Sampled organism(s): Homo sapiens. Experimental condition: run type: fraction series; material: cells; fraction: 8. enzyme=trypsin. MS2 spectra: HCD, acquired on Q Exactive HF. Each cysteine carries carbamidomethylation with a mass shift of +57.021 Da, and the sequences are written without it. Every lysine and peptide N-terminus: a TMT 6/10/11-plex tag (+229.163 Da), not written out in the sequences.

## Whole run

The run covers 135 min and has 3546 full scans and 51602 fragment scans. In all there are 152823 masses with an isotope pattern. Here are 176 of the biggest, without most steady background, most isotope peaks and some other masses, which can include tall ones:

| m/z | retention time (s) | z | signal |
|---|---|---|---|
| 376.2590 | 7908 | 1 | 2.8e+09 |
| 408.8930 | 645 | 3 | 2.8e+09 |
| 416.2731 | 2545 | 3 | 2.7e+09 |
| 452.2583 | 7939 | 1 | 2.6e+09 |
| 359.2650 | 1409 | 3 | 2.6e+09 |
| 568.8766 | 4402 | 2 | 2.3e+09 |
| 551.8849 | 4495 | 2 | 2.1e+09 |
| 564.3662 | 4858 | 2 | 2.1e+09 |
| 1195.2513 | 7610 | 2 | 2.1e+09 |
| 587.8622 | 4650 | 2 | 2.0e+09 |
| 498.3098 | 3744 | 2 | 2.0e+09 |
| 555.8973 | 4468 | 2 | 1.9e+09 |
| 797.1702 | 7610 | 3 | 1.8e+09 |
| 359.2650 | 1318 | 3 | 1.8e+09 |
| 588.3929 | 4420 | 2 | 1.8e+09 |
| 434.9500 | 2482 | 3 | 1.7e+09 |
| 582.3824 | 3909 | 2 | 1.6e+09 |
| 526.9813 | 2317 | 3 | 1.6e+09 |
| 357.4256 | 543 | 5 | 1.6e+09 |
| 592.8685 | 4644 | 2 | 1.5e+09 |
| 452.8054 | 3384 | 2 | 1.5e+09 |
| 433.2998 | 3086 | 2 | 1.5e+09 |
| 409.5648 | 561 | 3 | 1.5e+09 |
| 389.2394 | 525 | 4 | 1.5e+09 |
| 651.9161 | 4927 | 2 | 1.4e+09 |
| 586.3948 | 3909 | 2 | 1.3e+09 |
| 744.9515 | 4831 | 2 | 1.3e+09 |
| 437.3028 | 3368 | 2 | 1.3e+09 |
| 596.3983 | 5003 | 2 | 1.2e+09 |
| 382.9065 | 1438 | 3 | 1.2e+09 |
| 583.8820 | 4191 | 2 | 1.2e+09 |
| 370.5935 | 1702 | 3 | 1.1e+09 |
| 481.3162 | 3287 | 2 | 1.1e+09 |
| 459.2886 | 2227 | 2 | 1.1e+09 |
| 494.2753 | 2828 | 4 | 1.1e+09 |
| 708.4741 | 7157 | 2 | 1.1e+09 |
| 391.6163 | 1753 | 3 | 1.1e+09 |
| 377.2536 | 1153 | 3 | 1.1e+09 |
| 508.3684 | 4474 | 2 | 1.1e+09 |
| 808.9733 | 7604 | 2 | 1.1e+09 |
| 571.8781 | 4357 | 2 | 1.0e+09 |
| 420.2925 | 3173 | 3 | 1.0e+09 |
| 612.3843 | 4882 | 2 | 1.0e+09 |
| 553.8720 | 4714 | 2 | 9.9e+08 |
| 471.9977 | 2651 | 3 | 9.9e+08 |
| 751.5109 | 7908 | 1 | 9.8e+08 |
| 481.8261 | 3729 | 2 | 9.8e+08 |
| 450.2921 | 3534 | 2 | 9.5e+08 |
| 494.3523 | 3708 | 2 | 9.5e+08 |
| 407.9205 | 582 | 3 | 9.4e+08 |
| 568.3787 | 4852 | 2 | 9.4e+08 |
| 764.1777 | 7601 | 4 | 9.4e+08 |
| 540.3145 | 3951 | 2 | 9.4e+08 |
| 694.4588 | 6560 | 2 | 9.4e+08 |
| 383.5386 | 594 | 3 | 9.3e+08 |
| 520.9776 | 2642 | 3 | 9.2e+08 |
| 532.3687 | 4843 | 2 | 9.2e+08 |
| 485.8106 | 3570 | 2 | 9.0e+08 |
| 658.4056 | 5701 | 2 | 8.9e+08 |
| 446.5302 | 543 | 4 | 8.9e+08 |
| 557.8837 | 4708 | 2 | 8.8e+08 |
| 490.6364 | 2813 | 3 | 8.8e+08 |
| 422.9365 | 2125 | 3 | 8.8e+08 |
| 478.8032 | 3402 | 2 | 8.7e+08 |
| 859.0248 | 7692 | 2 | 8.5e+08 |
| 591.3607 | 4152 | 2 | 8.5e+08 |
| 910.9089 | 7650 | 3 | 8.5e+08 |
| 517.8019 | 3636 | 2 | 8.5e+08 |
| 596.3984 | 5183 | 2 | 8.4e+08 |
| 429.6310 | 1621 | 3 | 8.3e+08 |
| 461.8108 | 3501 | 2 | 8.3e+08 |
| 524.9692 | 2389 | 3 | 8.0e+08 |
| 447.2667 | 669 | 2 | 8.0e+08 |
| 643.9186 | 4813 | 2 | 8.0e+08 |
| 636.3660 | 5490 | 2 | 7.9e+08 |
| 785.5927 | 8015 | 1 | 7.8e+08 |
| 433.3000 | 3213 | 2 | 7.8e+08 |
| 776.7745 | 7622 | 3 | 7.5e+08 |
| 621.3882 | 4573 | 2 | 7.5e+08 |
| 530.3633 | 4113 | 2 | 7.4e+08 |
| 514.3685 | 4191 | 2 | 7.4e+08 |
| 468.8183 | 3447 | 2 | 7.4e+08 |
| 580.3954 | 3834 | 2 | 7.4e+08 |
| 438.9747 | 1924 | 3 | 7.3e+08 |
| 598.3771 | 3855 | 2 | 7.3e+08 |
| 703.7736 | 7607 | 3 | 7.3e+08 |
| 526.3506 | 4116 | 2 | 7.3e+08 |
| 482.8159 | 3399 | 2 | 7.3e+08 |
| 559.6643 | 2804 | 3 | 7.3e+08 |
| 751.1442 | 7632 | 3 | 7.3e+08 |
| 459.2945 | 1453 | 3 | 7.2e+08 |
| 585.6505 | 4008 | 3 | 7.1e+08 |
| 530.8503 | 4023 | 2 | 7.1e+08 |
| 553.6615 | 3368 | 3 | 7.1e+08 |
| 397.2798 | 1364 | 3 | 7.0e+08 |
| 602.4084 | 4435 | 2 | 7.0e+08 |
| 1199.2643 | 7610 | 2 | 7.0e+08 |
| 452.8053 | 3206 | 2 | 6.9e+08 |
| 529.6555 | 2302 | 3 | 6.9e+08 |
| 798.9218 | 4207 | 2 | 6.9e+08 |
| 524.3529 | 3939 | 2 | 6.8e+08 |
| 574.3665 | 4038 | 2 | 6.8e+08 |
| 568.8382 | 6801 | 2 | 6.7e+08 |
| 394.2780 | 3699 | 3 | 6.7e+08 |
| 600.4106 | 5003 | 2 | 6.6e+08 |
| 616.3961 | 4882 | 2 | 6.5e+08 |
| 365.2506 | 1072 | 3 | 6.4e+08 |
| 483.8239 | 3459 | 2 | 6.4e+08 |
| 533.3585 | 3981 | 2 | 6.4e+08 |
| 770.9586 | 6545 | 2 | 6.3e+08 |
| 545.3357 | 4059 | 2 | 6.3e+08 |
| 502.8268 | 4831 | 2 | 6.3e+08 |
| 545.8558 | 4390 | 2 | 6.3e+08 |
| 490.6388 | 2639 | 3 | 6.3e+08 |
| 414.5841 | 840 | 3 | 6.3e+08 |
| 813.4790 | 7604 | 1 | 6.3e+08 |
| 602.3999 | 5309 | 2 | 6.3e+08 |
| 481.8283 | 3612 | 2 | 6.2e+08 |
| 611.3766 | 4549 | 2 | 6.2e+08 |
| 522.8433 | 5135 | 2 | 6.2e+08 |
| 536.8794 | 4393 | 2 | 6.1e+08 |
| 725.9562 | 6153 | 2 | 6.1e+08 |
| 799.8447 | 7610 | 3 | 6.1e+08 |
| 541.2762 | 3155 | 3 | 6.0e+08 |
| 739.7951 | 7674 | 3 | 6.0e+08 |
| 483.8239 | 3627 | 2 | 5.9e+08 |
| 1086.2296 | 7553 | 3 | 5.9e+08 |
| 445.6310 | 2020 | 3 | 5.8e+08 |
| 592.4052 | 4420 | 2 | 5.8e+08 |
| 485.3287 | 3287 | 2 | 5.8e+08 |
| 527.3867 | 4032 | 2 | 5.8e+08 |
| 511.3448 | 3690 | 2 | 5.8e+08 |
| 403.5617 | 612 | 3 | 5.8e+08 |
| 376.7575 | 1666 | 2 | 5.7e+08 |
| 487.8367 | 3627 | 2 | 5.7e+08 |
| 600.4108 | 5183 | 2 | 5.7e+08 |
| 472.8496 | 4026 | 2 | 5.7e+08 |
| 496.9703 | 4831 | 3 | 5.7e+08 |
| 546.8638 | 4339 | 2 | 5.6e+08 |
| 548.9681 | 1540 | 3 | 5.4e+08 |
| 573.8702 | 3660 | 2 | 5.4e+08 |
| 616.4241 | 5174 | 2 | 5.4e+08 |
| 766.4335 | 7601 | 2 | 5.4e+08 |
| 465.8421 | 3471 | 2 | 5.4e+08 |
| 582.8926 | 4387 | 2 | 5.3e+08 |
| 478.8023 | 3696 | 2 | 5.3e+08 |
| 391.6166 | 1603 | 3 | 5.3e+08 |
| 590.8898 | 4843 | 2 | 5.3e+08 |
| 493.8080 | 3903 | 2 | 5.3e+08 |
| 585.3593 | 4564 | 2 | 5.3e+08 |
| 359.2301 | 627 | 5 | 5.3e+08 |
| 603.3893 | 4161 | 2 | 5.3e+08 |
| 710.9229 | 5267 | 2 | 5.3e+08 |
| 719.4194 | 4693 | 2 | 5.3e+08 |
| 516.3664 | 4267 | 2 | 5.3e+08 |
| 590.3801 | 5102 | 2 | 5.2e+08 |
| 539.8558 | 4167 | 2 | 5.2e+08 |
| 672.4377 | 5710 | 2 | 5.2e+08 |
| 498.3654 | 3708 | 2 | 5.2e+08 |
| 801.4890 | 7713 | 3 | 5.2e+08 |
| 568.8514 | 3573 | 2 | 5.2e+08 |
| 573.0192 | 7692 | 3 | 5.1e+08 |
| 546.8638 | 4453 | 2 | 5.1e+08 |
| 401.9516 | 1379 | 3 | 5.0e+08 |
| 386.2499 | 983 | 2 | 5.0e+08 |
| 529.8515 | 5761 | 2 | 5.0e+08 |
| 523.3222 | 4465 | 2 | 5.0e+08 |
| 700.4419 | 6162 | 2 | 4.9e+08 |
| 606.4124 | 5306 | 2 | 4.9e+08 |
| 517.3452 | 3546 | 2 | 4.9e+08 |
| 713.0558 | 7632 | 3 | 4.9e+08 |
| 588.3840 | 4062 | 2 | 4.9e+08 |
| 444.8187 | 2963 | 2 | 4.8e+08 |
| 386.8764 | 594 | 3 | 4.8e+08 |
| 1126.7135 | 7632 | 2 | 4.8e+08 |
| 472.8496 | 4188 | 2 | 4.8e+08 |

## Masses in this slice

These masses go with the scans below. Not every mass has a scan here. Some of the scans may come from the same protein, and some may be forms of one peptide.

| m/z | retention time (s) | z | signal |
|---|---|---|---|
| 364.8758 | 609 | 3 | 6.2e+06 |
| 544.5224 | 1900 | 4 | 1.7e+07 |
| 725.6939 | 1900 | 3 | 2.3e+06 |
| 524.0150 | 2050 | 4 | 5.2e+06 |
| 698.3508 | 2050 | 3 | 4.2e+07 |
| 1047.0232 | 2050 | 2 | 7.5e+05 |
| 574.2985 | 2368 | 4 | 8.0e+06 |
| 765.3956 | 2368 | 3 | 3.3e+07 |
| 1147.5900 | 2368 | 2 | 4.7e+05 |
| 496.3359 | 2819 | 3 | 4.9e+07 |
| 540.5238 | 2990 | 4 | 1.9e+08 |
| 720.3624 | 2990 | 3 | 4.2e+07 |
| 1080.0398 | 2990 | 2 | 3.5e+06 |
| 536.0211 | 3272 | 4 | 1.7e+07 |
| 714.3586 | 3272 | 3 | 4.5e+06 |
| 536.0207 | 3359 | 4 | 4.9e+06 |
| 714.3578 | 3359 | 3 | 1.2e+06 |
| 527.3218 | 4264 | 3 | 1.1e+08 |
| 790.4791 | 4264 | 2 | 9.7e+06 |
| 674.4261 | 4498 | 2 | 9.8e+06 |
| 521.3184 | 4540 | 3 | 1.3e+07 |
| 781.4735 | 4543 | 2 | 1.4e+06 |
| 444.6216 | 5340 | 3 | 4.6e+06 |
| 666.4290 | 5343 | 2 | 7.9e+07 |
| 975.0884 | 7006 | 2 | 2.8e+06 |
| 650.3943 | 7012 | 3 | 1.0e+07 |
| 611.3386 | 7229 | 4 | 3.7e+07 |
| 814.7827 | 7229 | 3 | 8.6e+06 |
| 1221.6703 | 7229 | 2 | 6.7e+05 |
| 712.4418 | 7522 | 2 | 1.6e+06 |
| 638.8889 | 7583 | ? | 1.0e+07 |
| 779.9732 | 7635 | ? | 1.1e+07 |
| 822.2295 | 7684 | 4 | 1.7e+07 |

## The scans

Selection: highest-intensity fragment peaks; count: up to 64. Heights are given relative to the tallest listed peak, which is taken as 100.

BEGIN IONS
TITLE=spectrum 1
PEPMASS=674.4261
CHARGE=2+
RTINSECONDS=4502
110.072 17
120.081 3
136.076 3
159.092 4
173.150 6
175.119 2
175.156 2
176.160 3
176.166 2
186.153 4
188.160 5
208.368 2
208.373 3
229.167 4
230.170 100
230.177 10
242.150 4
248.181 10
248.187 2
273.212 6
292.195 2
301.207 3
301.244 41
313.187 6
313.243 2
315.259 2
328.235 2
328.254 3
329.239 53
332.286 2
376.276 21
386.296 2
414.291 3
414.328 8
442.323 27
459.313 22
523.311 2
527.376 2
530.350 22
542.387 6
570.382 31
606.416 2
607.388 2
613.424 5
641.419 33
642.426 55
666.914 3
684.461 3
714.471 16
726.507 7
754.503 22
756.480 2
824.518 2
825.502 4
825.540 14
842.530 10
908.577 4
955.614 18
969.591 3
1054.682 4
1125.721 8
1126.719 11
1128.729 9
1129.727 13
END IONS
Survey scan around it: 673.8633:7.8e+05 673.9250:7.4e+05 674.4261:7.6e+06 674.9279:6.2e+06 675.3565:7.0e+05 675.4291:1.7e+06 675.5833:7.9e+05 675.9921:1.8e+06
Fragment ions: 376.276: y1 | 523.311: y2 | 329.239: b1 | 442.323: b2 | 570.382: b3 | 641.419: b4 | 754.503: b5 | 825.540: b6 | 459.313: y2-CH4SO | 530.350: y3-CH4SO | 714.471: y5-CH4SO | 842.530: y6-CH4SO | 955.614: y7-CH4SO | 908.577: b7-CH4SO | 301.244: a1 | 414.328: a2 | 542.387: a3 | 613.424: a4 | 726.507: a5 | 642.426: prec-CH4SO(2+) | 313.187: int(IQA) | 230.170: cleaved tag
Candidates:
* VIQALAM[Oxidation]K (prob. 99%)
Source protein: Leucine-rich PPR motif-containing protein, mitochondrial (LRPPRC, P42704)

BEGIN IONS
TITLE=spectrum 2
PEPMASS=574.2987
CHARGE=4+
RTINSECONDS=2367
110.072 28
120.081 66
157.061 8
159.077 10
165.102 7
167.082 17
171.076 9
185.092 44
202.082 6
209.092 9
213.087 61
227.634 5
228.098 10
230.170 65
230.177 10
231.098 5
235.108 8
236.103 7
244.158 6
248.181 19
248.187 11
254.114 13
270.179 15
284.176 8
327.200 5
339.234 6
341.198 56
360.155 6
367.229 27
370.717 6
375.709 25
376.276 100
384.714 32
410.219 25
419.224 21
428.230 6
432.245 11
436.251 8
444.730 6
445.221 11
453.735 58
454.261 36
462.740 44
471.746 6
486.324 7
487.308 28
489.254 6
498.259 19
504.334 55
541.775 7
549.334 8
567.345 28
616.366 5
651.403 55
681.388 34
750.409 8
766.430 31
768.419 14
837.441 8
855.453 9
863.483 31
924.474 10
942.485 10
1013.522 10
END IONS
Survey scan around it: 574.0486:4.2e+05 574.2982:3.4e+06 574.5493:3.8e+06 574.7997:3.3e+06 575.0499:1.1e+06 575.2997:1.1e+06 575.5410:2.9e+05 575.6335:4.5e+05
Fragment ions: 376.276: y1 | 504.334: y2 | 651.403: y3 | 766.430: y4 | 863.483: y5 | 432.245: y5(2+) | 367.229: b1 | 454.261: b2 | 227.634: b2(2+) | 567.345: b3 | 284.176: b3(2+) | 681.388: b4 | 341.198: b4(2+) | 768.419: b5 | 384.714: b5(2+) | 855.453: b6 | 428.230: b6(2+) | 942.485: b7 | 471.746: b7(2+) | 1013.522: b8 | 486.324: y2-H2O | 487.308: y2-NH3 | 244.158: y2-NH3(2+) | 436.251: b2-H2O | 549.334: b3-H2O | 750.409: b5-H2O | 375.709: b5-H2O(2+) | 837.441: b6-H2O | 419.224: b6-H2O(2+) | 924.474: b7-H2O | 462.740: b7-H2O(2+) | 498.259: b8-H2O(2+) | 541.775: b9-H2O(2+) | 339.234: a1 | 159.077: int(SA) | 185.092: int(PD-CO) | 202.082: int(NS) | 213.087: int(PD) | 231.098: int(TE) | 360.155: int(PDF) | 110.072: immonium H | 120.081: immonium F | 230.170: cleaved tag
Candidates:
* HSLNSSSASTTEPDFQK (prob. 99%)
Source protein: Leucine-rich PPR motif-containing protein, mitochondrial (LRPPRC, P42704)

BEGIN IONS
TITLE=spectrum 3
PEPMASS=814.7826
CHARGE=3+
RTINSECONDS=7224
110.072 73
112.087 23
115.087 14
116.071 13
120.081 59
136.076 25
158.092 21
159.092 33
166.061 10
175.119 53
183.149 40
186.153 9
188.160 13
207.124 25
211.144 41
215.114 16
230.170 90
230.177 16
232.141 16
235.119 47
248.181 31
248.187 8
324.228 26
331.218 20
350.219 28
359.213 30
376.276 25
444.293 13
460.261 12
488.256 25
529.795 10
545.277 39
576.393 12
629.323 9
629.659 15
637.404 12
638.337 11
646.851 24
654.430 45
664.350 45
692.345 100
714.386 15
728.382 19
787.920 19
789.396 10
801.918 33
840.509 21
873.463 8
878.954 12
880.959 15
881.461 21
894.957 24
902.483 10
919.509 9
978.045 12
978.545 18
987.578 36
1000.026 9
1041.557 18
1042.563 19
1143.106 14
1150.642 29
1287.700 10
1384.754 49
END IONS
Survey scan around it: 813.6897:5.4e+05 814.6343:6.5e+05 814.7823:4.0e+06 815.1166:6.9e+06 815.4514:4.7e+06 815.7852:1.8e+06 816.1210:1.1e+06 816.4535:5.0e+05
Fragment ions: 175.119: y1 | 232.141: y2 | 444.293: y4 | 654.430: y6 | 840.509: y7 | 987.578: y8 | 1150.642: y9 | 1287.700: y10 | 1384.754: y11 | 978.045: y16(2+) | 1042.563: y17(2+) | 359.213: b1 | 488.256: b2 | 545.277: b3 | 692.345: b4 | 789.396: b5 | 902.483: b6 | 529.795: b7(2+) | 646.851: b9(2+) | 728.382: b10(2+) | 801.918: b11(2+) | 894.957: b12(2+) | 1000.026: b14(2+) | 158.092: y1-NH3 | 215.114: y2-NH3 | 637.404: y6-NH3 | 1041.557: b7-NH3 | 638.337: b9-NH3(2+) | 331.218: a1 | 460.261: a2 | 664.350: a4 | 183.149: int(PI-CO) | 207.124: int(PH-CO) | 211.144: int(PI) | 235.119: int(PH) | 324.228: int(PLL) | 110.072: immonium H | 112.087: immonium R-NH3 | 120.081: immonium F | 136.076: immonium Y | 159.092: immonium W | 230.170: cleaved tag | 978.545: y16(2+) 13C
Candidates:
* EEGFPIRPHYFWPLLVGR (prob. 99%)
Source protein: Leucine-rich PPR motif-containing protein, mitochondrial (LRPPRC, P42704)

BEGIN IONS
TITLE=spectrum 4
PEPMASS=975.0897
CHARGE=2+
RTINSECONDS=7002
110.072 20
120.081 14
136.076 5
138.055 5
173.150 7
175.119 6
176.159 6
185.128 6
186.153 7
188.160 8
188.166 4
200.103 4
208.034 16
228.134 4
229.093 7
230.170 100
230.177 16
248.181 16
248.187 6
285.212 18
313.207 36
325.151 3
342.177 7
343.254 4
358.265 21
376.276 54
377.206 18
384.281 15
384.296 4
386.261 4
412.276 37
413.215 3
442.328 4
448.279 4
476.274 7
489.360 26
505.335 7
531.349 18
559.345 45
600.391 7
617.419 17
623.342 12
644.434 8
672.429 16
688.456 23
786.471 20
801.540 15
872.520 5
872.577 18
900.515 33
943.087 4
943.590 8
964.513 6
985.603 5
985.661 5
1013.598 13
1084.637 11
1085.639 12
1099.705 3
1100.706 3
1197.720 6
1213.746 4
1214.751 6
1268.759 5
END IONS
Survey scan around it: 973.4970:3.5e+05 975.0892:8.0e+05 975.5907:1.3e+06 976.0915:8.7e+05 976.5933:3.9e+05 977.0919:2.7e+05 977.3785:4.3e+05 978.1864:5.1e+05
Fragment ions: 376.276: y1 | 489.360: y2 | 617.419: y3 | 688.456: y4 | 801.540: y5 | 872.577: y6 | 985.661: y7 | 1099.705: y8 | 1213.746: y9 | 377.206: b1 | 476.274: b2 | 623.342: b3 | 964.513: b6 | 358.265: y1-H2O | 600.391: y3-NH3 | 412.276: b2-CH4SO | 559.345: b3-CH4SO | 672.429: b4-CH4SO | 786.471: b5-CH4SO | 900.515: b6-CH4SO | 1013.598: b7-CH4SO | 1084.637: b8-CH4SO | 1197.720: b9-CH4SO | 1268.759: b10-CH4SO | 448.279: a2 | 943.087: prec-CH4SO(2+) | 342.177: int(INN) | 413.215: int(NNIA) | 120.081: immonium F | 230.170: cleaved tag | 943.590: prec-CH4SO(2+) 13C | 1085.639: b8-CH4SO 13C | 1100.706: y8 13C | 1214.751: y9 13C
Candidates:
* M[Oxidation]VFINNIALAQIK (prob. 99%)
Source protein: Leucine-rich PPR motif-containing protein, mitochondrial (LRPPRC, P42704)

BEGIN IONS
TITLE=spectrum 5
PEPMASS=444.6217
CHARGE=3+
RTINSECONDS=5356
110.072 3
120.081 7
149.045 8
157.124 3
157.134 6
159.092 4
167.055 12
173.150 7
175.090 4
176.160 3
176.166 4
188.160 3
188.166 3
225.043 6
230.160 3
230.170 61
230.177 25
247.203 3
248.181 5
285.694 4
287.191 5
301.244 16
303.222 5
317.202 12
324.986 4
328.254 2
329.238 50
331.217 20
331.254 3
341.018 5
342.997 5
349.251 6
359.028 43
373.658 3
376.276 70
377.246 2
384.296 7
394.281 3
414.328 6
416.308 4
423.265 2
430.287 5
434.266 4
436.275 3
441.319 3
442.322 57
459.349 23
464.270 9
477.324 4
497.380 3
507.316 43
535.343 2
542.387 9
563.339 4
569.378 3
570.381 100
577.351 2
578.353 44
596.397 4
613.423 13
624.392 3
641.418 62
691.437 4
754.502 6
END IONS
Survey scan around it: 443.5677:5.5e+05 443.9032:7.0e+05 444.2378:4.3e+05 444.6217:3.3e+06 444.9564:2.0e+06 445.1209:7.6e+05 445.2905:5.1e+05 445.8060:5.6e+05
Against scan 1, the neutral mass is about 15.99 Da lighter. Recurring here: that scan's b1, b2, b3, b4, b5 and y1. Shifted by that mass: scan 1's y2 to 507.316.
Fragment ions: 376.276: y1 | 507.316: y2 | 578.353: y3 | 691.437: y4 | 329.238: b1 | 442.322: b2 | 570.381: b3 | 641.418: b4 | 754.502: b5 | 624.392: b4-NH3 | 301.244: a1 | 414.328: a2 | 542.387: a3 | 613.423: a4 | 230.170: cleaved tag
Candidates:
* VIQALAMK (prob. 99%)
Source protein: Leucine-rich PPR motif-containing protein, mitochondrial (LRPPRC, P42704)

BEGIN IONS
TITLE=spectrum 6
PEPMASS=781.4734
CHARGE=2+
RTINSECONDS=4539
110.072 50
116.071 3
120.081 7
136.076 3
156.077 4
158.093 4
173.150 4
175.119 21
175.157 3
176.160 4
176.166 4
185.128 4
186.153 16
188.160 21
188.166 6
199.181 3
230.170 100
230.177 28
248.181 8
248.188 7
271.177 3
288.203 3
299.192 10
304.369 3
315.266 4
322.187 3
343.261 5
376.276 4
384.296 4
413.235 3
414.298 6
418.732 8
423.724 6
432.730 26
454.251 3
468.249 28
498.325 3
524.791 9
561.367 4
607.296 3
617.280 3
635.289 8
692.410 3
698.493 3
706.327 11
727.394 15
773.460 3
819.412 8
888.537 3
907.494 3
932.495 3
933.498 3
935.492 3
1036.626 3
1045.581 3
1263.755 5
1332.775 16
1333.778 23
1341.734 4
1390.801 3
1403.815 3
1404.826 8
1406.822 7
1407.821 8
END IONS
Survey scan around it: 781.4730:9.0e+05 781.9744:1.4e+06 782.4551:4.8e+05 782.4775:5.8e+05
Fragment ions: 175.119: y1 | 288.203: y2 | 698.493: y6 | 1036.626: y10 | 1263.755: y13 | 299.192: b1 | 413.235: b3 | 727.394: b7 | 432.730: b8(2+) | 935.492: b9 | 468.249: b9(2+) | 524.791: b10(2+) | 158.093: y1-NH3 | 271.177: y2-NH3 | 423.724: b8-H2O(2+) | 907.494: a9 | 322.187: int(HAL) | 110.072: immonium H | 230.170: cleaved tag
Candidates:
* S[Dehydrated]GGLGGSHALLLLR (prob. 90%)
Source protein: Leucine-rich PPR motif-containing protein, mitochondrial (LRPPRC, P42704)

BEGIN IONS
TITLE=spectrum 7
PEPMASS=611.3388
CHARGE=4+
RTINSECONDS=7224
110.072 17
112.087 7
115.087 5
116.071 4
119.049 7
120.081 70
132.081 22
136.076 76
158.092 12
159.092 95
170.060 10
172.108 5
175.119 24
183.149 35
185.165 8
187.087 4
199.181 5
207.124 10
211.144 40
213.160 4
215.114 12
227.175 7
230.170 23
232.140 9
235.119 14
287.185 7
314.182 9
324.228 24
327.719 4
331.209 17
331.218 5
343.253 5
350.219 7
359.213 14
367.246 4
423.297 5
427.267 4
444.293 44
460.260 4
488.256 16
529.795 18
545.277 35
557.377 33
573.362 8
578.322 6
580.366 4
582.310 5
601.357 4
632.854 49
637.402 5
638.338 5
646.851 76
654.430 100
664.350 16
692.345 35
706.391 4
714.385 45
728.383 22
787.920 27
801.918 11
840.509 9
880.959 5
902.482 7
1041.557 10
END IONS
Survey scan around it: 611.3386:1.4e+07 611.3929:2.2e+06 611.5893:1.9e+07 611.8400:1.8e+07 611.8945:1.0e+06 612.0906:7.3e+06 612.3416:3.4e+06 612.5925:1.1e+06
The same neutral mass as scan 3, at another charge and at about the same time. Shared peaks include that scan's b9(2+), b10(2+), b11(2+), y1, y2, y4, y6 and y7.
Fragment ions: 175.119: y1 | 232.140: y2 | 331.209: y3 | 444.293: y4 | 557.377: y5 | 654.430: y6 | 327.719: y6(2+) | 840.509: y7 | 359.213: b1 | 488.256: b2 | 545.277: b3 | 692.345: b4 | 902.482: b6 | 529.795: b7(2+) | 578.322: b8(2+) | 646.851: b9(2+) | 728.383: b10(2+) | 801.918: b11(2+) | 158.092: y1-NH3 | 215.114: y2-NH3 | 314.182: y3-NH3 | 427.267: y4-NH3 | 637.402: y6-NH3 | 1041.557: b7-NH3 | 638.338: b9-NH3(2+) | 331.218: a1 | 460.260: a2 | 664.350: a4 | 183.149: int(PI-CO) | 185.165: int(LV-CO) | 199.181: int(LL-CO) | 207.124: int(PH-CO) | 211.144: int(PI) | 213.160: int(LV) | 227.175: int(LL) | 235.119: int(PH) | 324.228: int(PLL) | 367.246: int(PIR) | 423.297: int(PLLV) | 601.357: int(PIRPH) | 110.072: immonium H | 112.087: immonium R-NH3 | 120.081: immonium F | 136.076: immonium Y | 159.092: immonium W | 230.170: cleaved tag
Candidates:
* EEGFPIRPHYFWPLLVGR (prob. 99%)
Source protein: Leucine-rich PPR motif-containing protein, mitochondrial (LRPPRC, P42704)

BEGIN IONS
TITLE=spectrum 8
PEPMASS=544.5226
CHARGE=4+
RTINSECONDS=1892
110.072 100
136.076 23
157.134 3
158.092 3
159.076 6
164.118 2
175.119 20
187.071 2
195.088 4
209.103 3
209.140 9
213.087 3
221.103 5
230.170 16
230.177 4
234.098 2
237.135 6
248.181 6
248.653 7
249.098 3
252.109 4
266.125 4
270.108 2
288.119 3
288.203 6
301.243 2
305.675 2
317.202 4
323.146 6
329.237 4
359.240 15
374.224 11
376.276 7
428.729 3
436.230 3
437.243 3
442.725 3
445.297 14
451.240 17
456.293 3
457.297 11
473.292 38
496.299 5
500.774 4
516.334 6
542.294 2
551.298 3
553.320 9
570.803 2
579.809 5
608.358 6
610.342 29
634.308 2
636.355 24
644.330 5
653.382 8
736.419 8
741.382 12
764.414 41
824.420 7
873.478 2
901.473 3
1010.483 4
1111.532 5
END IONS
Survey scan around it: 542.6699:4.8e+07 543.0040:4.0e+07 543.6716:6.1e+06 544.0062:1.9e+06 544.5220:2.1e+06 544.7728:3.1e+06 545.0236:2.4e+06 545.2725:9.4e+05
Fragment ions: 175.119: y1 | 288.203: y2 | 359.240: y3 | 496.299: y4 | 248.653: y4(2+) | 553.320: y5 | 610.342: y6 | 305.675: y6(2+) | 741.382: y7 | 317.202: b1 | 374.224: b2 | 473.292: b3 | 636.355: b4 | 764.414: b5 | 901.473: b6 | 451.240: b6(2+) | 500.774: b7(2+) | 551.298: b8(2+) | 579.809: b9(2+) | 644.330: b10(2+) | 158.092: y1-NH3 | 824.420: y8-CH4SO | 1010.483: y10-CH4SO | 1111.532: y11-CH4SO | 442.725: b6-NH3(2+) | 542.294: b8-H2O(2+) | 570.803: b9-H2O(2+) | 445.297: a3 | 608.358: a4 | 736.419: a5 | 873.478: a6 | 159.076: int(TG) | 187.071: int(GE) | 195.088: int(GH) | 209.103: int(HA) | 209.140: int(HV-CO) | 237.135: int(HV) | 252.109: int(GGH) | 266.125: int(QH) | 270.108: int(TGE-H2O) | 288.119: int(TGE) | 323.146: int(GGHA) | 110.072: immonium H | 136.076: immonium Y | 230.170: cleaved tag
Candidates:
* SGVYQHVTGEM[Oxidation]MGGHAIR (prob. 95%)
Source protein: Cathepsin B (CTSB, P07858)

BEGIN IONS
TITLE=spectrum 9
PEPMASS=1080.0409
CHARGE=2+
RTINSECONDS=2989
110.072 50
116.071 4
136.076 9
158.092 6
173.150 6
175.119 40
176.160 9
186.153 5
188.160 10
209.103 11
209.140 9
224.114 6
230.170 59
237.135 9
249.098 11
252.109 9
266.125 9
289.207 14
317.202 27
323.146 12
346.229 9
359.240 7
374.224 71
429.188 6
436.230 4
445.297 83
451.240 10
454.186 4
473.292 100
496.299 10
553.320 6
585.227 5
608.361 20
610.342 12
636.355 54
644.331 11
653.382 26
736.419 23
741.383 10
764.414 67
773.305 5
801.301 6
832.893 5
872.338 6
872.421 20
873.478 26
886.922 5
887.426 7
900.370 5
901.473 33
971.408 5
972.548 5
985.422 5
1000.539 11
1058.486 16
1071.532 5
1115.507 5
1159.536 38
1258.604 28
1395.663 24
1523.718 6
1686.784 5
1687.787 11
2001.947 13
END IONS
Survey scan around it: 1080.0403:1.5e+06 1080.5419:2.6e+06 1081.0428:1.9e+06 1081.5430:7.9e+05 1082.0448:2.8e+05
Relative to scan 8, this peptide measures about 15.99 Da lighter. Shared peaks include scan 8's b6, b10(2+), y1, y3, y4, y5, y6 and y7.
Fragment ions: 175.119: y1 | 359.240: y3 | 496.299: y4 | 553.320: y5 | 610.342: y6 | 741.383: y7 | 872.421: y8 | 1058.486: y10 | 1159.536: y11 | 1258.604: y12 | 1395.663: y13 | 1523.718: y14 | 1686.784: y15 | 317.202: b1 | 374.224: b2 | 473.292: b3 | 636.355: b4 | 764.414: b5 | 901.473: b6 | 1000.539: b7 | 644.331: b10(2+) | 158.092: y1-NH3 | 289.207: a1 | 346.229: a2 | 445.297: a3 | 608.361: a4 | 736.419: a5 | 873.478: a6 | 972.548: a7 | 1071.532: prec-NH3(2+) | 209.103: int(HA) | 209.140: int(HV-CO) | 237.135: int(HV) | 252.109: int(GGH) | 266.125: int(QH) | 323.146: int(GGHA) | 429.188: int(YQH) | 110.072: immonium H | 136.076: immonium Y | 230.170: cleaved tag
Candidates:
* SGVYQHVTGEMMGGHAIR (prob. 99%)
Source protein: Cathepsin B (CTSB, P07858)

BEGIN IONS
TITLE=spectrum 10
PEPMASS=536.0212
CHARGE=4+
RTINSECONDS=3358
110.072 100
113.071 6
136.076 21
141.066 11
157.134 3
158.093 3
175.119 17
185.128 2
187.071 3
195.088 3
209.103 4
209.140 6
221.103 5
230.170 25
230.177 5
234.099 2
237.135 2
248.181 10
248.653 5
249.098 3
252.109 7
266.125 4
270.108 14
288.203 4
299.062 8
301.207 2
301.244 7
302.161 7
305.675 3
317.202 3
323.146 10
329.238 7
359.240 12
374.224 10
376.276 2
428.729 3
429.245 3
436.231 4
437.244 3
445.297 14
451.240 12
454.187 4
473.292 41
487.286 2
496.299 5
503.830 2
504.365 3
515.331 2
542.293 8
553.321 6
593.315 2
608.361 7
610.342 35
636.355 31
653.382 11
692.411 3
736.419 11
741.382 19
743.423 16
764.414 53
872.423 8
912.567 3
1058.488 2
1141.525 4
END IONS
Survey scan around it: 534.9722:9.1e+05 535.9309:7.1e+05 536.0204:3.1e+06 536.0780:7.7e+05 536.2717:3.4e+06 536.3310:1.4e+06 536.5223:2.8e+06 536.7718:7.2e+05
Relative to scan 9, the neutral mass is about 18.01 Da lighter. The peaks in common include that scan's y1, y3, y4, y5, y6, y7, y8 and y10. Shifted by that mass: scan 9's y11 to 1141.525.
Fragment ions: 175.119: y1 | 288.203: y2 | 359.240: y3 | 496.299: y4 | 248.653: y4(2+) | 553.321: y5 | 610.342: y6 | 305.675: y6(2+) | 741.382: y7 | 872.423: y8 | 1058.488: y10 | 1141.525: y11 | 317.202: b1 | 374.224: b2 | 473.292: b3 | 636.355: b4 | 764.414: b5 | 451.240: b6(2+) | 542.293: b8(2+) | 158.093: y1-NH3 | 593.315: y6-NH3 | 445.297: a3 | 608.361: a4 | 736.419: a5 | 113.071: int(T[Dehydrated]G-CO) | 141.066: int(T[Dehydrated]G) | 157.134: int(AI-CO) | 185.128: int(AI) | 187.071: int(GE) | 195.088: int(GH) | 209.103: int(HA) | 209.140: int(HV-CO) | 237.135: int(HV) | 252.109: int(GGH) | 266.125: int(QH) | 270.108: int(T[Dehydrated]GE) | 323.146: int(GGHA) | 110.072: immonium H | 136.076: immonium Y | 230.170: cleaved tag
Candidates:
* SGVYQHVT[Dehydrated]GEMMGGHAIR (prob. 90%)
Source protein: Cathepsin B (CTSB, P07858)

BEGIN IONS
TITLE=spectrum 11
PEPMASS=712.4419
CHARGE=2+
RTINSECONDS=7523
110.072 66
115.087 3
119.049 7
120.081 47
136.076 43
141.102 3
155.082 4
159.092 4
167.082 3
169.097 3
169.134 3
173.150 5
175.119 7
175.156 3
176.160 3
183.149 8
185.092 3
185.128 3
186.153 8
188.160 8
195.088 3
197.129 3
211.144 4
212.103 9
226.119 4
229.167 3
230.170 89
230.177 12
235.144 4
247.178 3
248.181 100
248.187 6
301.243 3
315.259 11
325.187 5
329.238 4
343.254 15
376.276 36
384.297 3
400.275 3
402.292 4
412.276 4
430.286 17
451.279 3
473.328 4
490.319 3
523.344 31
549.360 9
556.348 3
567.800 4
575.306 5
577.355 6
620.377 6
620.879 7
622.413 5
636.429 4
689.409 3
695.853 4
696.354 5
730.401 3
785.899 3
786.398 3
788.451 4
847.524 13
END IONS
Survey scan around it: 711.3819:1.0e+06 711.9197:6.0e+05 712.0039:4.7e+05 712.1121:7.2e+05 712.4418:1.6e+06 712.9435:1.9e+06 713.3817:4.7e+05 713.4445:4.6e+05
Fragment ions: 376.276: y1 | 523.344: y2 | 636.429: y3 | 847.524: y5 | 343.254: b1 | 430.286: b2 | 577.355: b3 | 788.451: b5 | 412.276: b2-H2O | 315.259: a1 | 402.292: a2 | 549.360: a3 | 325.187: int(PNL) | 120.081: immonium F | 230.170: cleaved tag
Candidates:
* LSFPNLFK (prob. 99%)
Source protein: AP-5 complex subunit zeta-1 (AP5Z1, O43299)

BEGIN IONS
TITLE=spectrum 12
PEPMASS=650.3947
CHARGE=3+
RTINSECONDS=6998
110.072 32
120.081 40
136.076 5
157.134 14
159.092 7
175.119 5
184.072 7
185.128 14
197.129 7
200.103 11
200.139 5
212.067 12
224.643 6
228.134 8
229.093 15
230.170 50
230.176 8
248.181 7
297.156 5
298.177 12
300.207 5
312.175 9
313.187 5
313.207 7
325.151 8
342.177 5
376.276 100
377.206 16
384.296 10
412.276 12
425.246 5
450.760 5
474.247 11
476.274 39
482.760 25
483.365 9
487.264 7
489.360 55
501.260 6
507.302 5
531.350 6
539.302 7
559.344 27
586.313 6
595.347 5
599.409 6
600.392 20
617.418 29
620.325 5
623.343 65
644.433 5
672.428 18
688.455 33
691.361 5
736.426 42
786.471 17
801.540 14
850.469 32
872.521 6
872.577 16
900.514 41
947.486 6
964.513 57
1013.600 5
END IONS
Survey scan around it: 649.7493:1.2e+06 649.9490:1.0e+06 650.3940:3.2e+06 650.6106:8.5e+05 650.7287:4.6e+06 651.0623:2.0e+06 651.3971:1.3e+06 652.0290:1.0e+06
Same neutral mass as scan 4, in a different charge state and at about the same time. Recurring here: that scan's b3, b6, y1, y2, y3, y4, y5 and y6.
Fragment ions: 376.276: y1 | 489.360: y2 | 617.418: y3 | 688.455: y4 | 801.540: y5 | 872.577: y6 | 377.206: b1 | 476.274: b2 | 623.343: b3 | 736.426: b4 | 850.469: b5 | 964.513: b6 | 599.409: y3-H2O | 600.392: y3-NH3 | 412.276: b2-CH4SO | 559.344: b3-CH4SO | 672.428: b4-CH4SO | 786.471: b5-CH4SO | 900.514: b6-CH4SO | 947.486: b6-NH3 | 1013.600: b7-CH4SO | 595.347: a3 | 157.134: int(IA-CO) | 185.128: int(IA) | 200.103: int(AQ) | 200.139: int(IN-CO) | 228.134: int(IN) | 229.093: int(NN) | 313.187: int(LAQ) | 342.177: int(INN) | 120.081: immonium F | 230.170: cleaved tag
Candidates:
* M[Oxidation]VFINNIALAQIK (prob. 99%)
Source protein: Leucine-rich PPR motif-containing protein, mitochondrial (LRPPRC, P42704)

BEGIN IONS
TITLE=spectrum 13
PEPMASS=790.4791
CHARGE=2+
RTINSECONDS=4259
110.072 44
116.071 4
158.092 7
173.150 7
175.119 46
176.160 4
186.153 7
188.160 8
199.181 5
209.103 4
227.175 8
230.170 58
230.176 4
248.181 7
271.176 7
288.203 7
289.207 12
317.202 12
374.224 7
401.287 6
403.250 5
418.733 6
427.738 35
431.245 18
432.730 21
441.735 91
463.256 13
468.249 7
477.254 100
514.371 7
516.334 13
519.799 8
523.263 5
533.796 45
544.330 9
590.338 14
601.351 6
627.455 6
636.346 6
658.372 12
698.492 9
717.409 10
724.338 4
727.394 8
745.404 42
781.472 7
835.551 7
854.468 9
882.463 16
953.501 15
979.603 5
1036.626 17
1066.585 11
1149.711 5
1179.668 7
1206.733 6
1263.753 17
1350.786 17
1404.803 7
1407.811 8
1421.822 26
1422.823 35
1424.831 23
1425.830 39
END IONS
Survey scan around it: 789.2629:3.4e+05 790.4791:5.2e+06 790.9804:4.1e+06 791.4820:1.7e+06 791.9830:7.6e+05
Compared with scan 6, this peptide measures about 18.01 Da heavier. Recurring here: that scan's y1, y2, y6, y10 and y13. Shifted by that mass, divided by the ion's charge: scan 6's b1 to 317.202, b3 to 431.245, b7 to 745.404, b8(2+) to 441.735, b9 to 953.501.
Fragment ions: 175.119: y1 | 288.203: y2 | 401.287: y3 | 514.371: y4 | 627.455: y5 | 698.492: y6 | 835.551: y7 | 979.603: y9 | 1036.626: y10 | 1149.711: y11 | 1206.733: y12 | 1263.753: y13 | 317.202: b1 | 374.224: b2 | 431.245: b3 | 544.330: b4 | 601.351: b5 | 658.372: b6 | 745.404: b7 | 882.463: b8 | 441.735: b8(2+) | 953.501: b9 | 477.254: b9(2+) | 1066.585: b10 | 533.796: b10(2+) | 1179.668: b11 | 590.338: b11(2+) | 158.092: y1-NH3 | 271.176: y2-NH3 | 727.394: b7-H2O | 432.730: b8-H2O(2+) | 468.249: b9-H2O(2+) | 289.207: a1 | 403.250: a3 | 516.334: a4 | 717.409: a7 | 854.468: a8 | 781.472: prec-H2O(2+) | 199.181: int(LL-CO) | 209.103: int(HA) | 227.175: int(LL) | 110.072: immonium H | 230.170: cleaved tag
Candidates:
* SGGLGGSHALLLLR (prob. 99%)
Source protein: Leucine-rich PPR motif-containing protein, mitochondrial (LRPPRC, P42704)

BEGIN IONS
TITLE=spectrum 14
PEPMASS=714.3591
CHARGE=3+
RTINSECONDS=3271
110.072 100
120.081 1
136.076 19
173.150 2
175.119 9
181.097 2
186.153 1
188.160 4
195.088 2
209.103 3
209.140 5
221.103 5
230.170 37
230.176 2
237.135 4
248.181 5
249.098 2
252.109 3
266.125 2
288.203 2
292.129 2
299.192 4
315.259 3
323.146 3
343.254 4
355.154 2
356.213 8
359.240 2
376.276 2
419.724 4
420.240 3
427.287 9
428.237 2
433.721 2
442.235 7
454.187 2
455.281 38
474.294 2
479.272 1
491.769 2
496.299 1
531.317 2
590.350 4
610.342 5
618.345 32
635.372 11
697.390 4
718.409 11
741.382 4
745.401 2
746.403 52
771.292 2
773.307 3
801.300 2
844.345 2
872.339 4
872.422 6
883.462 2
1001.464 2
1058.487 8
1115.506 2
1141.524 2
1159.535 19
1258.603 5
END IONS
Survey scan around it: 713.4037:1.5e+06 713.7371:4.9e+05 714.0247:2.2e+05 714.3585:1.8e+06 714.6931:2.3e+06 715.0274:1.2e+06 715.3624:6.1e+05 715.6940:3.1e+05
The same neutral mass as scan 10, at another charge. A modification may sit on another residue here, which would move the fragments between the two sites. Shared peaks include scan 10's y1, y2, y3, y4, y6, y7, y8 and y10.
Fragment ions: 175.119: y1 | 288.203: y2 | 359.240: y3 | 496.299: y4 | 610.342: y6 | 741.382: y7 | 872.422: y8 | 1001.464: y9 | 1058.487: y10 | 1159.535: y11 | 1258.603: y12 | 299.192: b1 | 356.213: b2 | 455.281: b3 | 618.345: b4 | 746.403: b5 | 883.462: b6 | 442.235: b6(2+) | 491.769: b7(2+) | 479.272: y4-NH3 | 1141.524: y11-H2O | 433.721: b6-NH3(2+) | 427.287: a3 | 590.350: a4 | 718.409: a5 | 195.088: int(GH) | 209.103: int(HA) | 209.140: int(HV-CO) | 237.135: int(HV) | 252.109: int(GGH) | 266.125: int(QH) | 292.129: int(YQ) | 323.146: int(GGHA) | 110.072: immonium H | 136.076: immonium Y | 230.170: cleaved tag
Candidates:
* S[Dehydrated]GVYQHVTGEMMGGHAIR (prob. 90%)
Source protein: Cathepsin B (CTSB, P07858)

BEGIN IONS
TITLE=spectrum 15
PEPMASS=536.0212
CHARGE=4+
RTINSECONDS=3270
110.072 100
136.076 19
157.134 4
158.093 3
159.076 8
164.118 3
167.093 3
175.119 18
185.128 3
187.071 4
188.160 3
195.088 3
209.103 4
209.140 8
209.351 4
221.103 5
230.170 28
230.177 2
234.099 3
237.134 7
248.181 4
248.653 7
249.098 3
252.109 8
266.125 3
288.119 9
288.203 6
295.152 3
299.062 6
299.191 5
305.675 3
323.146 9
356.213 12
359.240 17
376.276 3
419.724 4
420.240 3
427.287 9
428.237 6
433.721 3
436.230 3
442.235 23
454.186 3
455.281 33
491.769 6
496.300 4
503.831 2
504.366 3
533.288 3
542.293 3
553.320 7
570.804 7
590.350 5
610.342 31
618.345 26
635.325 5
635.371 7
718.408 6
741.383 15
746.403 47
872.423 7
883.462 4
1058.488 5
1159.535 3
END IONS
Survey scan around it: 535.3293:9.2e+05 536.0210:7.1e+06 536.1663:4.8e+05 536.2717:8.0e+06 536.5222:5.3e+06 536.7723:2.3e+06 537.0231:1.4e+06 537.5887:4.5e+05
Same precursor as scan 10. A modification may sit on another residue here, which would move the fragments between the two sites. Recurring here: scan 10's y4, y4(2+), y5, y6, y6(2+), y7, y8 and y10.
Fragment ions: 175.119: y1 | 288.203: y2 | 359.240: y3 | 496.300: y4 | 248.653: y4(2+) | 553.320: y5 | 610.342: y6 | 305.675: y6(2+) | 741.383: y7 | 872.423: y8 | 1058.488: y10 | 1159.535: y11 | 299.191: b1 | 356.213: b2 | 455.281: b3 | 618.345: b4 | 746.403: b5 | 883.462: b6 | 442.235: b6(2+) | 491.769: b7(2+) | 542.293: b8(2+) | 570.804: b9(2+) | 635.325: b10(2+) | 158.093: y1-NH3 | 433.721: b6-NH3(2+) | 533.288: b8-H2O(2+) | 427.287: a3 | 590.350: a4 | 718.408: a5 | 157.134: int(AI-CO) | 159.076: int(TG) | 167.093: int(GH-CO) | 185.128: int(AI) | 187.071: int(GE) | 195.088: int(GH) | 209.103: int(HA) | 209.140: int(HV-CO) | 237.134: int(HV) | 252.109: int(GGH) | 266.125: int(QH) | 288.119: int(TGE) | 323.146: int(GGHA) | 110.072: immonium H | 136.076: immonium Y | 230.170: cleaved tag
Candidates:
* S[Dehydrated]GVYQHVTGEMMGGHAIR (prob. 90%)
Source protein: Cathepsin B (CTSB, P07858)

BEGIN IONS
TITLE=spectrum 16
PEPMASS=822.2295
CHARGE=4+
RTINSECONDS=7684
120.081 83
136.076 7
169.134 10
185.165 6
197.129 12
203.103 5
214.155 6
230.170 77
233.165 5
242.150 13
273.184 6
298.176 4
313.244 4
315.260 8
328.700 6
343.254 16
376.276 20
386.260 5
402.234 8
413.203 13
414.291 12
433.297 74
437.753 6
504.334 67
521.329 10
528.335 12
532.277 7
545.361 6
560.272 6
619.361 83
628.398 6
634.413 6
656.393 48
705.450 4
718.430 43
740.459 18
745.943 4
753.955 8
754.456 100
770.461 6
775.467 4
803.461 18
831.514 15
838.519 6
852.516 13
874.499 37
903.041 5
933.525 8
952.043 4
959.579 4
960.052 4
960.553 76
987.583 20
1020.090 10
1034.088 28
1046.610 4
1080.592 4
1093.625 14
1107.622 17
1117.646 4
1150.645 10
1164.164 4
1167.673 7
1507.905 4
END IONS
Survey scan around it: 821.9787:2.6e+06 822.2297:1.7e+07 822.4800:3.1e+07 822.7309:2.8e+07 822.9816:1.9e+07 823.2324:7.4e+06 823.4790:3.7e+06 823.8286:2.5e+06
Fragment ions: 376.276: y1 | 433.297: y2 | 504.334: y3 | 619.361: y4 | 718.430: y5 | 831.514: y6 | 959.579: y7 | 343.254: b1 | 414.291: b2 | 528.335: b3 | 656.393: b4 | 803.461: b5 | 874.499: b6 | 987.583: b7 | 1150.645: b8 | 1507.905: b9 | 754.456: b9(2+) | 852.516: b11(2+) | 903.041: b12(2+) | 960.553: b13(2+) | 1034.088: b14(2+) | 1107.622: b15(2+) | 1164.164: b16(2+) | 745.943: b9-NH3(2+) | 952.043: b13-NH3(2+) | 315.260: a1 | 628.398: a4 | 775.467: a5 | 169.134: int(PV-CO) | 197.129: int(PV) | 214.155: int(LQ-CO) | 242.150: int(LQ) | 298.176: int(PVT) | 413.203: int(PVTD) | 521.329: int(YK) | 560.272: int(PVTDF) | 634.413: int(IYK) | 705.450: int(AIYK) | 120.081: immonium F | 136.076: immonium Y | 230.170: cleaved tag
Candidates:
* LANQFAIYKPVTDFFLQLVDAGK (prob. 99%)
Source protein: Leucine-rich PPR motif-containing protein, mitochondrial (LRPPRC, P42704)

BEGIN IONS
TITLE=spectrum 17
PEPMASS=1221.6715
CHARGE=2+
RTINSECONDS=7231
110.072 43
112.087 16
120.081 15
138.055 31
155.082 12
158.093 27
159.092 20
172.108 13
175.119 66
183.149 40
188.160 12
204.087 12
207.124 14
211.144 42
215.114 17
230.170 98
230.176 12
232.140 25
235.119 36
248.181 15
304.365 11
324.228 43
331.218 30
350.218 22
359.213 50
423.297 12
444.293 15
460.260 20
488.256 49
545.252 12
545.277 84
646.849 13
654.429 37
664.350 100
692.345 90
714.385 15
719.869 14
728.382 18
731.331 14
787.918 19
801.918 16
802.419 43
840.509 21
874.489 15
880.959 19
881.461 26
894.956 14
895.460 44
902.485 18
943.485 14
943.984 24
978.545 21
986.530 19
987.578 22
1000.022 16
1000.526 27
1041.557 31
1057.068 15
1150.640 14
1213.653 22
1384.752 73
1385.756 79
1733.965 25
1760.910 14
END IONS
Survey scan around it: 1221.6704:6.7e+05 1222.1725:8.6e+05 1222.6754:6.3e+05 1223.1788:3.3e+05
The same neutral mass as scan 7, at another charge and at about the same time. Recurring here: scan 7's b9(2+), b10(2+), b11(2+), y1, y2, y4, y6 and y7.
Fragment ions: 175.119: y1 | 232.140: y2 | 444.293: y4 | 654.429: y6 | 840.509: y7 | 987.578: y8 | 1150.640: y9 | 1384.752: y11 | 359.213: b1 | 488.256: b2 | 545.277: b3 | 692.345: b4 | 902.485: b6 | 646.849: b9(2+) | 728.382: b10(2+) | 801.918: b11(2+) | 894.956: b12(2+) | 943.485: b13(2+) | 1000.022: b14(2+) | 158.093: y1-NH3 | 215.114: y2-NH3 | 1733.965: y14-NH3 | 1041.557: b7-NH3 | 719.869: b10-NH3(2+) | 331.218: a1 | 460.260: a2 | 664.350: a4 | 874.489: a6 | 183.149: int(PI-CO) | 207.124: int(PH-CO) | 211.144: int(PI) | 235.119: int(PH) | 324.228: int(PLL) | 423.297: int(PLLV) | 545.252: int(PHYF) | 731.331: int(PHYFW) | 110.072: immonium H | 112.087: immonium R-NH3 | 120.081: immonium F | 159.092: immonium W | 230.170: cleaved tag | 943.984: b13(2+) 13C | 1000.526: b14(2+) 13C | 1385.756: y11 13C
Candidates:
* EEGFPIRPHYFWPLLVGR (prob. 99%)
Source protein: Leucine-rich PPR motif-containing protein, mitochondrial (LRPPRC, P42704)

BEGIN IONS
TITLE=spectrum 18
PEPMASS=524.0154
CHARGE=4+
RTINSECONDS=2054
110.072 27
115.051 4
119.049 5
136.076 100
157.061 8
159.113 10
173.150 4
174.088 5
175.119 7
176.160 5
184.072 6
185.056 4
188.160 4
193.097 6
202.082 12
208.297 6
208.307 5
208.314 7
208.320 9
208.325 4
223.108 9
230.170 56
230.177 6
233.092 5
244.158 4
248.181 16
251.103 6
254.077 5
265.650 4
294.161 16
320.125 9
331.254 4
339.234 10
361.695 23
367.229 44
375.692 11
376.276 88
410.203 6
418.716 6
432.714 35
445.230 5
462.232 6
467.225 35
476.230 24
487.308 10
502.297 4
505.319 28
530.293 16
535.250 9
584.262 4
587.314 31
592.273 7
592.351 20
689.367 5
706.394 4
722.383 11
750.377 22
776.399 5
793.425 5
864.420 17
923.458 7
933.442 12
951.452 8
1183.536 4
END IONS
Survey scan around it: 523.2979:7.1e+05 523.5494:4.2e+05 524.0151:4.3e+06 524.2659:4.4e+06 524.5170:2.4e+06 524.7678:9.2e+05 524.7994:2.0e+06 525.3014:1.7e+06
Fragment ions: 376.276: y1 | 505.319: y2 | 592.351: y3 | 706.394: y4 | 793.425: y5 | 367.229: b1 | 530.293: b2 | 265.650: b2(2+) | 587.314: b3 | 294.161: b3(2+) | 750.377: b4 | 375.692: b4(2+) | 864.420: b5 | 432.714: b5(2+) | 951.452: b6 | 476.230: b6(2+) | 487.308: y2-H2O | 244.158: y2-H2O(2+) | 689.367: y4-NH3 | 776.399: y5-NH3 | 933.442: b6-H2O | 467.225: b6-H2O(2+) | 1183.536: b8-H2O | 592.273: b8-H2O(2+) | 339.234: a1 | 502.297: a2 | 722.383: a4 | 923.458: a6 | 174.088: int(NS-CO) | 184.072: int(NS-H2O) | 202.082: int(NS) | 223.108: int(SY-CO) | 233.092: int(SY-H2O) | 251.103: int(SY) | 110.072: immonium H | 136.076: immonium Y | 230.170: cleaved tag
Candidates:
* HYGYNSYSVSNSEK (prob. 99%)
Source protein: Cathepsin B (CTSB, P07858)

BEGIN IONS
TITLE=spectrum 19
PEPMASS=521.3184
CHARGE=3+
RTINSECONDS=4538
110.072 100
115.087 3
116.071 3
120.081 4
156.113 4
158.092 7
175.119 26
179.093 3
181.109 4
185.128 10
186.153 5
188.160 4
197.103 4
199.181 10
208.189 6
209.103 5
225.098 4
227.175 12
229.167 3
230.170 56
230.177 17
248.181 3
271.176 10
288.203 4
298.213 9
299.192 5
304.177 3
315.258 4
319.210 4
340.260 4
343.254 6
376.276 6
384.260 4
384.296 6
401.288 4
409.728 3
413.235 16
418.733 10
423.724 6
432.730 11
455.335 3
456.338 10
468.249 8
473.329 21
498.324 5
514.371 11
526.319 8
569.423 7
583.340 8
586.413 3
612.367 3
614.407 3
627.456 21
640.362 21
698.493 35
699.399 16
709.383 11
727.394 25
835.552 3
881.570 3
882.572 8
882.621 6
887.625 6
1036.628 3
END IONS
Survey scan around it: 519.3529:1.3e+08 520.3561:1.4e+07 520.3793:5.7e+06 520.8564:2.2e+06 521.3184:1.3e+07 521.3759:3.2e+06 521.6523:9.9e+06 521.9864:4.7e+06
The same neutral mass as scan 6, at another charge and at about the same time. The peaks in common include scan 6's b3, b7, b8(2+), b9(2+), y1, y2, y6 and y10.
Fragment ions: 175.119: y1 | 288.203: y2 | 401.288: y3 | 514.371: y4 | 627.456: y5 | 698.493: y6 | 835.552: y7 | 1036.628: y10 | 299.192: b1 | 413.235: b3 | 526.319: b4 | 583.340: b5 | 640.362: b6 | 727.394: b7 | 432.730: b8(2+) | 468.249: b9(2+) | 158.092: y1-NH3 | 271.176: y2-NH3 | 384.260: y3-NH3 | 709.383: b7-H2O | 423.724: b8-H2O(2+) | 498.324: a4 | 612.367: a6 | 699.399: a7 | 181.109: int(HA-CO) | 185.128: int(AL) | 197.103: int(SH-CO) | 199.181: int(LL-CO) | 209.103: int(HA) | 225.098: int(SH) | 227.175: int(LL) | 298.213: int(ALL) | 340.260: int(LLL) | 110.072: immonium H | 230.170: cleaved tag
Candidates:
* S[Dehydrated]GGLGGSHALLLLR (prob. 90%)
Source protein: Leucine-rich PPR motif-containing protein, mitochondrial (LRPPRC, P42704)

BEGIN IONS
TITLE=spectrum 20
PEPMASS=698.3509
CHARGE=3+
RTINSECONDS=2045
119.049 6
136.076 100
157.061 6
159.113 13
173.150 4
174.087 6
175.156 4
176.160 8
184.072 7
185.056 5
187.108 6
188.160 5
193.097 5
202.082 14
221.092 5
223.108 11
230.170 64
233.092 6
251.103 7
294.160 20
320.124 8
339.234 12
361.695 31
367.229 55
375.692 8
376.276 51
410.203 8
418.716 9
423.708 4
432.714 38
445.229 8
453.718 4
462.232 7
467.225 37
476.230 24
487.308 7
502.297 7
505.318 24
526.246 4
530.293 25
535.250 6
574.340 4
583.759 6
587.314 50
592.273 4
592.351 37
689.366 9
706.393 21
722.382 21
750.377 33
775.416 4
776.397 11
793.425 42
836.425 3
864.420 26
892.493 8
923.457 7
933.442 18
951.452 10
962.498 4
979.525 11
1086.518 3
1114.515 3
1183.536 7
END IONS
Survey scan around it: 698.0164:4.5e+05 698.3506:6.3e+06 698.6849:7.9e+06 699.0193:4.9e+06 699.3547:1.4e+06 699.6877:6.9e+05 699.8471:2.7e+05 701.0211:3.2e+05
The same neutral mass as scan 18, at another charge and at about the same time. Recurring here: scan 18's b5(2+), b6, b6(2+), y1, y2, y3, y4 and y5.
Fragment ions: 376.276: y1 | 505.318: y2 | 592.351: y3 | 706.393: y4 | 793.425: y5 | 892.493: y6 | 979.525: y7 | 367.229: b1 | 530.293: b2 | 587.314: b3 | 294.160: b3(2+) | 750.377: b4 | 375.692: b4(2+) | 864.420: b5 | 432.714: b5(2+) | 951.452: b6 | 476.230: b6(2+) | 1114.515: b7 | 487.308: y2-H2O | 574.340: y3-H2O | 689.366: y4-NH3 | 775.416: y5-H2O | 776.397: y5-NH3 | 962.498: y7-NH3 | 423.708: b5-H2O(2+) | 933.442: b6-H2O | 467.225: b6-H2O(2+) | 1183.536: b8-H2O | 592.273: b8-H2O(2+) | 339.234: a1 | 502.297: a2 | 722.382: a4 | 836.425: a5 | 923.457: a6 | 1086.518: a7 | 159.113: int(SV-CO) | 174.087: int(NS-CO) | 184.072: int(NS-H2O) | 187.108: int(SV) | 193.097: int(YG-CO) | 202.082: int(NS) | 221.092: int(YG) | 223.108: int(SY-CO) | 233.092: int(SY-H2O) | 251.103: int(SY) | 136.076: immonium Y | 230.170: cleaved tag
Candidates:
* HYGYNSYSVSNSEK (prob. 99%)
Source protein: Cathepsin B (CTSB, P07858)

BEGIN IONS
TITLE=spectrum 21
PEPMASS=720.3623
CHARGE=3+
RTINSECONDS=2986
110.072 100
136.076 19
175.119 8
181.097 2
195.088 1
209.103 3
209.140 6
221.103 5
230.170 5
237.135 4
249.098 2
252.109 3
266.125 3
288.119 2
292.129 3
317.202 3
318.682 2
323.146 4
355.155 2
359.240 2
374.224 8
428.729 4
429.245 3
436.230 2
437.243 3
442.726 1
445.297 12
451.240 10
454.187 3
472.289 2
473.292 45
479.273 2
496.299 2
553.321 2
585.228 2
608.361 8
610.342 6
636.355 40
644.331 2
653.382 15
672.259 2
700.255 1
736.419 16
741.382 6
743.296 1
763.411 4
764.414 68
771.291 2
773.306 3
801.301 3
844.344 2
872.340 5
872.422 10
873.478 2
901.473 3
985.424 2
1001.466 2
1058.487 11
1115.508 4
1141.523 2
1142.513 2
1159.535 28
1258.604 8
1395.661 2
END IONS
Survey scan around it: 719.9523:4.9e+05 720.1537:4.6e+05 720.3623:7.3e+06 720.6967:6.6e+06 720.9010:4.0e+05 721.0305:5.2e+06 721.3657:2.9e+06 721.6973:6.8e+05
Same neutral mass as scan 9, at another charge and at about the same time. The peaks in common include scan 9's y5, y6, y7, y8, y10, y11, y12 and y13.
Fragment ions: 175.119: y1 | 359.240: y3 | 496.299: y4 | 553.321: y5 | 610.342: y6 | 741.382: y7 | 872.422: y8 | 1001.466: y9 | 1058.487: y10 | 1159.535: y11 | 1258.604: y12 | 1395.661: y13 | 317.202: b1 | 374.224: b2 | 473.292: b3 | 636.355: b4 | 764.414: b5 | 901.473: b6 | 451.240: b6(2+) | 644.331: b10(2+) | 479.273: y4-NH3 | 1141.523: y11-H2O | 1142.513: y11-NH3 | 442.726: b6-NH3(2+) | 445.297: a3 | 608.361: a4 | 736.419: a5 | 873.478: a6 | 195.088: int(GH) | 209.103: int(HA) | 209.140: int(HV-CO) | 237.135: int(HV) | 252.109: int(GGH) | 266.125: int(QH) | 288.119: int(TGE) | 292.129: int(YQ) | 323.146: int(GGHA) | 110.072: immonium H | 136.076: immonium Y | 230.170: cleaved tag
Candidates:
* SGVYQHVTGEMMGGHAIR (prob. 99%)
Source protein: Cathepsin B (CTSB, P07858)

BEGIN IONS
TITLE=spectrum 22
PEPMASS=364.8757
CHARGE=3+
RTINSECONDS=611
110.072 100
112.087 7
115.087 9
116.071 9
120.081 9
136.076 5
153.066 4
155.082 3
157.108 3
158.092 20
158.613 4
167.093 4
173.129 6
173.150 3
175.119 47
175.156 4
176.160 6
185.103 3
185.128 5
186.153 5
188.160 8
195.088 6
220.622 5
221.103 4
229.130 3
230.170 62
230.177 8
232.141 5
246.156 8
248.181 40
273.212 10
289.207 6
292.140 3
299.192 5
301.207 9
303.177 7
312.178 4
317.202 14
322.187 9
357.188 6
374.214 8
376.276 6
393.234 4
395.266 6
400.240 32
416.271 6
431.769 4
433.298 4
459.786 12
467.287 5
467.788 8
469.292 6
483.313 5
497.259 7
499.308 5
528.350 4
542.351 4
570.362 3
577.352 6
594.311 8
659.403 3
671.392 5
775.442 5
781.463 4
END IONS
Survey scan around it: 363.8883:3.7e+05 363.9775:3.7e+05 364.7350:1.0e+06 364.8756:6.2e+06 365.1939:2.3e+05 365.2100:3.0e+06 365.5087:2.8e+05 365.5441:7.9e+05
Fragment ions: no assignments
Candidates: no confident match

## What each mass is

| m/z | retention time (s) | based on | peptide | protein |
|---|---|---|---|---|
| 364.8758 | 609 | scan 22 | unknown | - |
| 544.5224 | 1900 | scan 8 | SGVYQHVTGEM[Oxidation]MGGHAIR | CTSB |
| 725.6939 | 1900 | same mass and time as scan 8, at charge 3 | SGVYQHVTGEM[Oxidation]MGGHAIR | CTSB |
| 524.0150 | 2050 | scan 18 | HYGYNSYSVSNSEK | CTSB |
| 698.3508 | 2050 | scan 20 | HYGYNSYSVSNSEK | CTSB |
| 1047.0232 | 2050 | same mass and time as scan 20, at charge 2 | HYGYNSYSVSNSEK | CTSB |
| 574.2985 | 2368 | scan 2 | HSLNSSSASTTEPDFQK | LRPPRC |
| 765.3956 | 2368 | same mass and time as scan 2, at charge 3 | HSLNSSSASTTEPDFQK | LRPPRC |
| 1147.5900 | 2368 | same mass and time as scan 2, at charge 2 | HSLNSSSASTTEPDFQK | LRPPRC |
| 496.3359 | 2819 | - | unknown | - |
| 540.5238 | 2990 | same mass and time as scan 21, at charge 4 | SGVYQHVTGEMMGGHAIR | CTSB |
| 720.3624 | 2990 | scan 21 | SGVYQHVTGEMMGGHAIR | CTSB |
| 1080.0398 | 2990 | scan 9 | SGVYQHVTGEMMGGHAIR | CTSB |
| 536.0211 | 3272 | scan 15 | S[Dehydrated]GVYQHVTGEMMGGHAIR | CTSB |
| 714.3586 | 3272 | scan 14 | S[Dehydrated]GVYQHVTGEMMGGHAIR | CTSB |
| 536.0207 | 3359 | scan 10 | SGVYQHVT[Dehydrated]GEMMGGHAIR | CTSB |
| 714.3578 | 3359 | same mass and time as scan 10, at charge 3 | SGVYQHVT[Dehydrated]GEMMGGHAIR | CTSB |
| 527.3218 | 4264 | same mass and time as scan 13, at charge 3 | SGGLGGSHALLLLR | LRPPRC |
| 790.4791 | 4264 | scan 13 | SGGLGGSHALLLLR | LRPPRC |
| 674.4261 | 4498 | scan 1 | VIQALAM[Oxidation]K | LRPPRC |
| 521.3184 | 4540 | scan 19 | S[Dehydrated]GGLGGSHALLLLR | LRPPRC |
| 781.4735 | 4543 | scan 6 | S[Dehydrated]GGLGGSHALLLLR | LRPPRC |
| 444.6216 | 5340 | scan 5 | VIQALAMK | LRPPRC |
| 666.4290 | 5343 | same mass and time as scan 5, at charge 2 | VIQALAMK | LRPPRC |
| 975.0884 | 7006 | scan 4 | M[Oxidation]VFINNIALAQIK | LRPPRC |
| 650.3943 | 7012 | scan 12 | M[Oxidation]VFINNIALAQIK | LRPPRC |
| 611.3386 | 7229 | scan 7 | EEGFPIRPHYFWPLLVGR | LRPPRC |
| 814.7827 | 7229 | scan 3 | EEGFPIRPHYFWPLLVGR | LRPPRC |
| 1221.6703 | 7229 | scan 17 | EEGFPIRPHYFWPLLVGR | LRPPRC |
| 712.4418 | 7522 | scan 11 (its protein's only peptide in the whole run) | LSFPNLFK | AP5Z1 (rests on one peptide) |
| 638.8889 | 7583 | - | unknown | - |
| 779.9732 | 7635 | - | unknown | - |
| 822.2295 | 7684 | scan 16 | LANQFAIYKPVTDFFLQLVDAGK | LRPPRC |

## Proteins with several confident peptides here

- Scans 1, 2, 3, 4, 5, 6, 7, 12, 13, 16, 17 and 19: 6 peptides of Leucine-rich PPR motif-containing protein, mitochondrial (LRPPRC, P42704). These scans cover residues 115-128, 432-449, 1021-1037, 1145-1152, 1177-1189 and 1244-1266 of its 1394 residues.
- Scans 8, 9, 10, 14, 15, 18, 20 and 21: 2 peptides of Cathepsin B (CTSB, P07858). These scans cover residues 224-237 and 264-281 of its 339 residues.